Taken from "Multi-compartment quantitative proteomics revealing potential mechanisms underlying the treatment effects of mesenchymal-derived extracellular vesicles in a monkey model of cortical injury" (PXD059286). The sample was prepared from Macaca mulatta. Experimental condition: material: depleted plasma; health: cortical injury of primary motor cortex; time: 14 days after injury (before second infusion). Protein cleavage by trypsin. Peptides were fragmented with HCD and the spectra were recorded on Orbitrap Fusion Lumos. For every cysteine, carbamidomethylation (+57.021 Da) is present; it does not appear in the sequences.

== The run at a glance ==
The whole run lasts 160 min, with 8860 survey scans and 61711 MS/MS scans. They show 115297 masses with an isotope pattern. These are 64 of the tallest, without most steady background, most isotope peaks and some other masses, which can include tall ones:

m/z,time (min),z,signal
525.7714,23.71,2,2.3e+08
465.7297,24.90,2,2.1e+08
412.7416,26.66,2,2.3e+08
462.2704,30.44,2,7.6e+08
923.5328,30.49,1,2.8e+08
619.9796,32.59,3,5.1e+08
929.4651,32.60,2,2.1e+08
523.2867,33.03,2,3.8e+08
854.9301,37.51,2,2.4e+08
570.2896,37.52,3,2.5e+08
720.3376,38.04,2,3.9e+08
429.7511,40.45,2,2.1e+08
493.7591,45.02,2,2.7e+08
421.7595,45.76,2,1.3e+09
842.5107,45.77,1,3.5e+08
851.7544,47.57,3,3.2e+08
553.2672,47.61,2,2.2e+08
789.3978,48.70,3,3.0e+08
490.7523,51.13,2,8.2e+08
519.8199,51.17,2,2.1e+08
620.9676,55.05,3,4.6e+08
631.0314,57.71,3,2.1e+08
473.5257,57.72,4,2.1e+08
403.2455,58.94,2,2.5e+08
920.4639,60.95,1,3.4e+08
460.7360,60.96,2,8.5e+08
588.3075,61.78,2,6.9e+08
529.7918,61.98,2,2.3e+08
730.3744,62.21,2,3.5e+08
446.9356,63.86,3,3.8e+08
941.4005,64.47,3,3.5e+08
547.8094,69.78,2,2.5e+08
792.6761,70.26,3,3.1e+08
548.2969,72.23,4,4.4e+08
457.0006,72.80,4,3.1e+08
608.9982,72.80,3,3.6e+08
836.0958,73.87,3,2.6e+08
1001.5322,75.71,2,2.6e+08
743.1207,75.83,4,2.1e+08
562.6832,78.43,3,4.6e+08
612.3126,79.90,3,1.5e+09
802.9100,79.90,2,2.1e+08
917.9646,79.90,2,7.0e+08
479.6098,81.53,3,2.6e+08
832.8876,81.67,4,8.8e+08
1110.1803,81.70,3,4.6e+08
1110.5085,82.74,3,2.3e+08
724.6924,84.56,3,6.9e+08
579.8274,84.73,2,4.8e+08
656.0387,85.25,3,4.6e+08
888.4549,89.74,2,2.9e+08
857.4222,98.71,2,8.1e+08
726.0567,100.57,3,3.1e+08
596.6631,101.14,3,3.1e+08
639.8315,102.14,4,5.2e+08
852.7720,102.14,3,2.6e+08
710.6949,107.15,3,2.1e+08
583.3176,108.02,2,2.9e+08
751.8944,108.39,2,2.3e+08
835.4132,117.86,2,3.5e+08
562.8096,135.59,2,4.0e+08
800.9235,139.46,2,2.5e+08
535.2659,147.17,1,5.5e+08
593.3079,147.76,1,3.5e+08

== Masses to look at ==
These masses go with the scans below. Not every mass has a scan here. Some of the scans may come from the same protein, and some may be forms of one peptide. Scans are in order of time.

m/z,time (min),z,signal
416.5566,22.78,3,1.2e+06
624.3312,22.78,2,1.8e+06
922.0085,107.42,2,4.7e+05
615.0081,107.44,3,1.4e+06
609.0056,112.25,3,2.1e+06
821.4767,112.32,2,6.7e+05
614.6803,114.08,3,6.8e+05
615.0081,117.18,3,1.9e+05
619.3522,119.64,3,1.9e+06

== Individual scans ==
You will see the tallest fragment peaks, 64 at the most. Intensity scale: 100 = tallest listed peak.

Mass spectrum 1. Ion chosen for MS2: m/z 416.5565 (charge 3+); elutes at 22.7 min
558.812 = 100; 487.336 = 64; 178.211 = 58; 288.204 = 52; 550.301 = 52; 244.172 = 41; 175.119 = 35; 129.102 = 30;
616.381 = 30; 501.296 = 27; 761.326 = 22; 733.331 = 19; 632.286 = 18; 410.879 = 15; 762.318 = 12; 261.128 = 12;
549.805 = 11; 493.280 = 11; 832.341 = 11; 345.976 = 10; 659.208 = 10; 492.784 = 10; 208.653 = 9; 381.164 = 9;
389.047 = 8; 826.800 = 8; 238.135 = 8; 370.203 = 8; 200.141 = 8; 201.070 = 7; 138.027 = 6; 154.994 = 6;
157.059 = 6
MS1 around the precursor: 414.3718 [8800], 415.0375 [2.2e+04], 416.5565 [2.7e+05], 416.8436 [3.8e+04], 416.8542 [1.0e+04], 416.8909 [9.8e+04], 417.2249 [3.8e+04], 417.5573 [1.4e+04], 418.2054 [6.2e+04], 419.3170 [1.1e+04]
Rank 1: MDRTQEAKIR (confidence 0.99)
From: Complement C3 (C3, H9EXI6)
Peak annotations: 175.119 y1 | 200.141 y3-NH3++ | 208.653 y3++ | 244.172 y4++ | 288.204 y2 | 381.164 b6++ | 410.879 precursor-NH3+++ | 487.336 y4 | 492.784 y8-NH3++ | 501.296 y8++ | 549.805 y9-H2O++ | 550.301 y9-NH3++ | 558.812 y9++ | 616.381 y5 | 632.286 b5 | 733.331 a6 | 761.326 b6

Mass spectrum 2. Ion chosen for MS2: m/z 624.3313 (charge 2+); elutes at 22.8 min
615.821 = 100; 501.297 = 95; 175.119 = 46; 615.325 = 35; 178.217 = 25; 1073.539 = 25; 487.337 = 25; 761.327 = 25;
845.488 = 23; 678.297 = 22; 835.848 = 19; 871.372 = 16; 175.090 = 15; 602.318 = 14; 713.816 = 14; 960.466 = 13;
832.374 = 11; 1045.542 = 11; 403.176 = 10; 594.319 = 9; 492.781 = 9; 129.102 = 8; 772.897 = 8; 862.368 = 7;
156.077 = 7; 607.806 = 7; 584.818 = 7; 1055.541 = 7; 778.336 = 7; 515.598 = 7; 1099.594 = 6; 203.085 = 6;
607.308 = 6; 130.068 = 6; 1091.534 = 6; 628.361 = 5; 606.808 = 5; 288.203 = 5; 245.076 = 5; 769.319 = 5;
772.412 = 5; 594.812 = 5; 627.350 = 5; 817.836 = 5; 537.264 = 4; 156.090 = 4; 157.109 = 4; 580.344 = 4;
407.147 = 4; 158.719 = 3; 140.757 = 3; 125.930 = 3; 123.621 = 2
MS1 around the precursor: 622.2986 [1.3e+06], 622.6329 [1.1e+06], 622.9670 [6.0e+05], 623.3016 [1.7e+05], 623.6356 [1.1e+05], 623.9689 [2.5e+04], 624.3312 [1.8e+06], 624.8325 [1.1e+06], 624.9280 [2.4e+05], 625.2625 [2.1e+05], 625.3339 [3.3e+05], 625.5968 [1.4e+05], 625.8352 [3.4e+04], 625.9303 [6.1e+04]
Same neutral mass as scan 1, at another charge and at about the same time. Shared peaks include scan 1's b6, y1, y2, y4 and y8++.
Rank 1: MDRTQEAKIR (confidence 0.99)
From: Complement C3 (C3, H9EXI6)
Peak annotations: 157.109 y1-H2O | 175.119 y1 | 288.203 y2 | 403.176 b3 | 487.337 y4 | 492.781 y8-NH3++ | 501.297 y8++ | 615.325 precursor-H2O++ | 615.821 precursor-NH3++ | 761.327 b6 | 832.374 b7 | 845.488 y7 | 960.466 b8 | 1045.542 a9 | 1055.541 b9-H2O | 1073.539 b9 | 1099.594 y9-NH3

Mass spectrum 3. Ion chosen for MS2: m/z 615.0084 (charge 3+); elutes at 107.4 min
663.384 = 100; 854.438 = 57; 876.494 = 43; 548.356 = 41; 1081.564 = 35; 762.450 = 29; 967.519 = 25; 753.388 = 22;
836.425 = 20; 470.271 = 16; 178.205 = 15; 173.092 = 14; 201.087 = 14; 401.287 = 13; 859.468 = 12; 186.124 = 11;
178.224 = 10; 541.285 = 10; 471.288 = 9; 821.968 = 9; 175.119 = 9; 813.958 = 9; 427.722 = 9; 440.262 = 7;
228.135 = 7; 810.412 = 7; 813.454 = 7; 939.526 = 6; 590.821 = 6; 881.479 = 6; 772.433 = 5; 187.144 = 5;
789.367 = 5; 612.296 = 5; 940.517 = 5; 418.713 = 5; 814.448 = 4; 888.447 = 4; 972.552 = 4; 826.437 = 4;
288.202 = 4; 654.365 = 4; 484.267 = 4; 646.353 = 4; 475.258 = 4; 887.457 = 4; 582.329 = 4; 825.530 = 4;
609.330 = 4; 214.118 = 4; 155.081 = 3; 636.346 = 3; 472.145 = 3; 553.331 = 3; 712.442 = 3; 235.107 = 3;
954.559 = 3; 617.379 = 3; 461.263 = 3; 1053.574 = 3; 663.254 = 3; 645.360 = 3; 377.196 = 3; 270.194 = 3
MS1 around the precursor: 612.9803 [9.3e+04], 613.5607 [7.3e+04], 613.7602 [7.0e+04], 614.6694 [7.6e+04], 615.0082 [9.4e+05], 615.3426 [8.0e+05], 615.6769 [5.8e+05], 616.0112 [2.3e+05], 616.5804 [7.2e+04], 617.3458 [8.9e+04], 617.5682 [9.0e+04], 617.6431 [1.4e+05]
Rank 1: AELRPGETLNVN(deam)FLLR (confidence 0.99)
From: Complement C3 (C3, H9EXI6)
Peak annotations: 155.081 internal PG | 173.092 a2 | 175.119 y1 | 186.124 internal NV-CO | 201.087 b2 | 214.118 internal NV | 228.135 internal LN | 270.194 y2-H2O | 288.202 y2 | 377.196 b7++ | 401.287 y3 | 418.713 b8-H2O++ | 427.722 b8++ | 470.271 b4 | 475.258 b9-H2O++ | 484.267 b9++ | 541.285 b10++ | 548.356 y4 | 590.821 b11++ | 609.330 precursor-NH3+++ | 612.296 internal PGETLN | 646.353 y5-NH3 | 663.384 y5 | 753.388 b7 | 762.450 y6 | 813.454 y14-NH3++ | 813.958 y14-NH3++ isotope | 821.968 y14++ | 826.437 b15-NH3++ | 836.425 b8-H2O | 854.438 b8 | 859.468 y7-NH3 | 876.494 y7 | 939.526 a9 | 967.519 b9 | 972.552 y8-NH3 | 1053.574 a10 | 1081.564 b10

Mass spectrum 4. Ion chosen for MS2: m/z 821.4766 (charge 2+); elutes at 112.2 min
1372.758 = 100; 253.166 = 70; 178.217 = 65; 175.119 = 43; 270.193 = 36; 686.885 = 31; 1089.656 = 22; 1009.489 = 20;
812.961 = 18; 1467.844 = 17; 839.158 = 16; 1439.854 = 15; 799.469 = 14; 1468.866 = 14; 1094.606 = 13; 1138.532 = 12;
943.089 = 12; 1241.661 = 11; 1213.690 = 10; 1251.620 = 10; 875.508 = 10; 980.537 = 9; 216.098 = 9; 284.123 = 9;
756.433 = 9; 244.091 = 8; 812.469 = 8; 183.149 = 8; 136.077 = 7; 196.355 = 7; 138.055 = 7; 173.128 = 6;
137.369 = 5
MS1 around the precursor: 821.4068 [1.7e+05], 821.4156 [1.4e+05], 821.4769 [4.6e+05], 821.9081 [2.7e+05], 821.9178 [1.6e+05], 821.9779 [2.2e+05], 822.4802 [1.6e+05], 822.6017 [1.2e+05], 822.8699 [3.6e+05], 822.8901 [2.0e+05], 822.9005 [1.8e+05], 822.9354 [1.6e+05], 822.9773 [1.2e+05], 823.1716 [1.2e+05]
Rank 1: LRPGETLNVNFLLR (confidence 0.99)
From: Complement C3 (C3, H9EXI6)
Peak annotations: 175.119 y1 | 253.166 b2-NH3 | 270.193 b2 | 284.123 internal PGE | 686.885 y12++ | 756.433 y13-NH3++ | 812.469 precursor-H2O++ | 812.961 precursor-NH3++ | 875.508 y7 | 980.537 b9 | 1089.656 y9 | 1094.606 b10 | 1241.661 b11 | 1372.758 y12 | 1467.844 b13

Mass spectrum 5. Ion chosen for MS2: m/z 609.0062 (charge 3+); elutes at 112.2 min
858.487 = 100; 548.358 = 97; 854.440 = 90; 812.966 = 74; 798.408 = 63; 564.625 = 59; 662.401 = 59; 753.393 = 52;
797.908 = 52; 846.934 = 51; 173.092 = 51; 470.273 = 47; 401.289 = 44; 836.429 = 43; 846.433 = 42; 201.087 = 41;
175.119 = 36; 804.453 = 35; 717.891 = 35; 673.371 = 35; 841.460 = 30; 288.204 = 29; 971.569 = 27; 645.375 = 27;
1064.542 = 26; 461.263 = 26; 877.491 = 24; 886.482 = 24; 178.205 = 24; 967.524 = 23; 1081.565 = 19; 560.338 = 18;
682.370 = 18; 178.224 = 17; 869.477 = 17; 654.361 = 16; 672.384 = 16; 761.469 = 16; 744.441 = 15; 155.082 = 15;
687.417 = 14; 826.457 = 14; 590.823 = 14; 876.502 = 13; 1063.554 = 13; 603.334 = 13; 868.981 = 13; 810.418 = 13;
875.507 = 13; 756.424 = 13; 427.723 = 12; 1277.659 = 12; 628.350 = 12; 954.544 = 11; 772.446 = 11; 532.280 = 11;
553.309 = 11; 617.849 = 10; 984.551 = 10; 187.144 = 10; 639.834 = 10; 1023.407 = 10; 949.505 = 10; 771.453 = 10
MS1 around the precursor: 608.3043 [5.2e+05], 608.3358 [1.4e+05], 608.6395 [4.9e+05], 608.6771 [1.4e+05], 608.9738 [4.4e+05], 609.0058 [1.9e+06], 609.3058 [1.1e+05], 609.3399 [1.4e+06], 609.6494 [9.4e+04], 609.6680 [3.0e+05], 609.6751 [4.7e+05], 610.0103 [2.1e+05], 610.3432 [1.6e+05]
Rank 1: AELRPGETLN(-nh3)VNFLLR (confidence 0.45); AELRPGETLNVN(-nh3)FLLR (confidence 0.30)
Too few site-determining ions to place the modification firmly.
From: Complement C3 (C3, H9EXI6), if the peptide is right
Peak annotations (first sequence): 155.082 internal PG | 173.092 a2 | 175.119 y1 | 201.087 b2 | 288.204 y2 | 401.289 y3 | 427.723 b8++ | 470.273 b4 | 548.358 y4 | 603.334 precursor-NH3+++ | 645.375 y5-NH3 | 662.401 y5 | 744.441 y6-NH3 | 753.393 b7 | 756.424 y13++ | 761.469 y6 | 804.453 y14-NH3++ | 812.966 y14++ | 836.429 b8-H2O | 841.460 y7-NH3 | 854.440 b8 | 858.487 y7 | 868.981 y15-NH3++ | 869.477 y15-NH3++ isotope | 877.491 y15++ | 949.505 b9-H2O | 954.544 y8-NH3 | 967.524 b9 | 971.569 y8 | 1064.542 b10 | 1277.659 b12

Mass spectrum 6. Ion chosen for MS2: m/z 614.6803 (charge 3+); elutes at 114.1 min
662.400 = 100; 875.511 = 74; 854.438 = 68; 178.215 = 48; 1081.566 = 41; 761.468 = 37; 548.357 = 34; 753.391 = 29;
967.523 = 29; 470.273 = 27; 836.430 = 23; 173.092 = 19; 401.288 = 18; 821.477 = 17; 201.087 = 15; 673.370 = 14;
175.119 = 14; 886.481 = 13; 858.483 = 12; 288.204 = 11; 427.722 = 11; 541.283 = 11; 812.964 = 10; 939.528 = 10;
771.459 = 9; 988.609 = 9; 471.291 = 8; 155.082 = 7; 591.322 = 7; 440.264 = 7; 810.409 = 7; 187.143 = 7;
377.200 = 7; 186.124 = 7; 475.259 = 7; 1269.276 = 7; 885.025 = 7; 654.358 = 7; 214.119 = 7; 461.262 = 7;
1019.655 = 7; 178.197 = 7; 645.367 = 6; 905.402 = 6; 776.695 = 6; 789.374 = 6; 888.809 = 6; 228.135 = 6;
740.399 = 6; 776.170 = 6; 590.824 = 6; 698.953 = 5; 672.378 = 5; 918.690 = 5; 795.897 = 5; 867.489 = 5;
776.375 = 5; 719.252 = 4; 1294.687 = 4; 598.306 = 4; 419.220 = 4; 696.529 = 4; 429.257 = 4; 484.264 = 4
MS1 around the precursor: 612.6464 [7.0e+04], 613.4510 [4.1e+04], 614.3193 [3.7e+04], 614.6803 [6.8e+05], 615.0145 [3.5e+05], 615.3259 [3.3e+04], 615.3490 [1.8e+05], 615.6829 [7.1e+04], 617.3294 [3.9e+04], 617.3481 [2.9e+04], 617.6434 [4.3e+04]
Against scan 3, this peptide measures about 0.98 Da lighter. Shared peaks include that scan's b9++, b10, b10++, b11++, y1, y2, y3 and y4. Moved by the same mass, divided by the ion's charge: that scan's y5 to 662.400, y6 to 761.468, y7 to 875.511, y14++ to 821.477.
Rank 1: AELRPGETLNVNFLLR (confidence 0.99)
From: Complement C3 (C3, H9EXI6)
Peak annotations: 155.082 internal PG | 173.092 a2 | 175.119 y1 | 186.124 internal NV-CO | 201.087 b2 | 214.119 internal NV | 228.135 internal LN | 288.204 y2 | 377.200 b7++ | 401.288 y3 | 427.722 b8++ | 470.273 b4 | 475.259 b9-H2O++ | 484.264 b9++ | 541.283 b10++ | 548.357 y4 | 590.824 b11++ | 591.322 b11++ isotope | 645.367 y5-NH3 | 662.400 y5 | 753.391 b7 | 761.468 y6 | 812.964 y14-NH3++ | 821.477 y14++ | 836.430 b8-H2O | 854.438 b8 | 858.483 y7-NH3 | 875.511 y7 | 939.528 a9 | 967.523 b9 | 1081.566 b10 | 1294.687 b12

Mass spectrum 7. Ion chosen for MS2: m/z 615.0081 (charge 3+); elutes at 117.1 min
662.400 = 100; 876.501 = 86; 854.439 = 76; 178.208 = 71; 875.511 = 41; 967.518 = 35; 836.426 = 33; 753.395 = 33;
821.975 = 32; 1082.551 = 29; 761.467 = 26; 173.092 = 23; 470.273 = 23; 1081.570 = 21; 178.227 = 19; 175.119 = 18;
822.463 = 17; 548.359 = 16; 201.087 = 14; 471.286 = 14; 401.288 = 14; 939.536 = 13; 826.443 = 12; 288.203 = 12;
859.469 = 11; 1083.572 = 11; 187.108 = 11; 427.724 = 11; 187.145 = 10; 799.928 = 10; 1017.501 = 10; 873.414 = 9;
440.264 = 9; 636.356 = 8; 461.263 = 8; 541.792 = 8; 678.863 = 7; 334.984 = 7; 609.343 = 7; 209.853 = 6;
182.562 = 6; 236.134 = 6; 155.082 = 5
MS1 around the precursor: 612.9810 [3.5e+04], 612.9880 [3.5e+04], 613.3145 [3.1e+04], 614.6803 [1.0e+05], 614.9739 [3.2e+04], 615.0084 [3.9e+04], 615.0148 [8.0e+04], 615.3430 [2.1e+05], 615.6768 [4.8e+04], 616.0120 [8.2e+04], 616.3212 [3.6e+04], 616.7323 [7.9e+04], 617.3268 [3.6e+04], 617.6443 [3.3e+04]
The same precursor as scan 3, but 10 min later. A modification may sit on another residue here, which would move the fragments between the two sites. The peaks in common include that scan's b8++, b9, y1, y2, y3, y4, y7 and y14++.
Rank 1: AELRPGETLN(deam)VNFLLR (confidence 0.98)
From: Complement C3 (C3, H9EXI6)
Peak annotations: 155.082 internal PG | 173.092 a2 | 175.119 y1 | 201.087 b2 | 288.203 y2 | 401.288 y3 | 427.724 b8++ | 470.273 b4 | 548.359 y4 | 609.343 precursor-NH3+++ | 662.400 y5 | 678.863 y12-NH3++ | 753.395 b7 | 761.467 y6 | 821.975 y14++ | 826.443 b15-NH3++ | 836.426 b8-H2O | 854.439 b8 | 859.469 y7-NH3 | 876.501 y7 | 967.518 b9 | 1082.551 b10

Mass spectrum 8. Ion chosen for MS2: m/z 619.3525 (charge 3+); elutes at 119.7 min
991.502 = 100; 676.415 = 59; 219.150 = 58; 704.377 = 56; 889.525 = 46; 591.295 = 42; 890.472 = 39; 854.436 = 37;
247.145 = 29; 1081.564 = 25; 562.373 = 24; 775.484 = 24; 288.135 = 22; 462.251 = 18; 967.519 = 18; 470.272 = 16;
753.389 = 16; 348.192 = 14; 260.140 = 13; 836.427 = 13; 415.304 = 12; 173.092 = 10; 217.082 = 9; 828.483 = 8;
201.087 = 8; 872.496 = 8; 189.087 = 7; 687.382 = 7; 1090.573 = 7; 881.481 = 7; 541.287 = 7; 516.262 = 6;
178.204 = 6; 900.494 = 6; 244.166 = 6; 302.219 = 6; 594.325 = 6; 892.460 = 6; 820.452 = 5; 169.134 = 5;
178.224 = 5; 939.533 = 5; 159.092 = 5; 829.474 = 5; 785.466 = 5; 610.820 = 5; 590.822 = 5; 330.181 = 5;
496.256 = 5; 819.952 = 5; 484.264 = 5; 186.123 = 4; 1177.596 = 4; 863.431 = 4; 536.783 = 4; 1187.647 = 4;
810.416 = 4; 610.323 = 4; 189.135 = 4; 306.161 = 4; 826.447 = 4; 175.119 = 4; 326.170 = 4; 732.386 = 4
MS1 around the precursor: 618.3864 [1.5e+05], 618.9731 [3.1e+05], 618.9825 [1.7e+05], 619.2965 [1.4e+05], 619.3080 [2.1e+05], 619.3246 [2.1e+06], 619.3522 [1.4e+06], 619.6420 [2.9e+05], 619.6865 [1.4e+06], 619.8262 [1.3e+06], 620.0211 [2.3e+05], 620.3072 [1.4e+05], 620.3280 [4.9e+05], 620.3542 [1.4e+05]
Relative to scan 6, the neutral mass is about 14.02 Da heavier. Recurring here: scan 6's b4, b7, b8, b9, b9++, b10, b10++ and b11++. Moved by the same mass: that scan's y1 to 189.135, y2 to 302.219, y3 to 415.304, y4 to 562.373, y5 to 676.415.
Rank 1: AELRPGETLNVNFLLR(me) (confidence 0.90)
From: Complement C3 (C3, H9EXI6)
Peak annotations: 173.092 a2 | 189.135 y1 | 201.087 b2 | 302.219 y2 | 415.304 y3 | 470.272 b4 | 484.264 b9++ | 541.287 b10++ | 562.373 y4 | 590.822 b11++ | 676.415 y5 | 753.389 b7 | 775.484 y6 | 826.447 a8 | 828.483 y14++ | 836.427 b8-H2O | 854.436 b8 | 872.496 y7-NH3 | 889.525 y7 | 967.519 b9 | 1081.564 b10

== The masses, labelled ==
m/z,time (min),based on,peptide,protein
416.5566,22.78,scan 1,MDRTQEAKIR,Complement C3 (H9EXI6)
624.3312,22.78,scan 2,MDRTQEAKIR,Complement C3 (H9EXI6)
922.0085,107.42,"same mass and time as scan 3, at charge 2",AELRPGETLNVN(deam)FLLR,Complement C3 (H9EXI6)
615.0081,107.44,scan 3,AELRPGETLNVN(deam)FLLR,Complement C3 (H9EXI6)
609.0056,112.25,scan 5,AELRPGETLN(-nh3)VNFLLR (only a guess),"Complement C3 (H9EXI6), if the peptide is right"
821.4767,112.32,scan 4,LRPGETLNVNFLLR,Complement C3 (H9EXI6)
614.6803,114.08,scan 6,AELRPGETLNVNFLLR,Complement C3 (H9EXI6)
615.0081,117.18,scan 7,AELRPGETLN(deam)VNFLLR,Complement C3 (H9EXI6)
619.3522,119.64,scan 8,AELRPGETLNVNFLLR(me),Complement C3 (H9EXI6)

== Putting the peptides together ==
- Scans 1, 2, 3, 4, 6, 7 and 8: 3 peptides of Complement C3 (C3, H9EXI6). These scans cover residues 463-488 of its 1663 residues. Scan 5 may belong here too.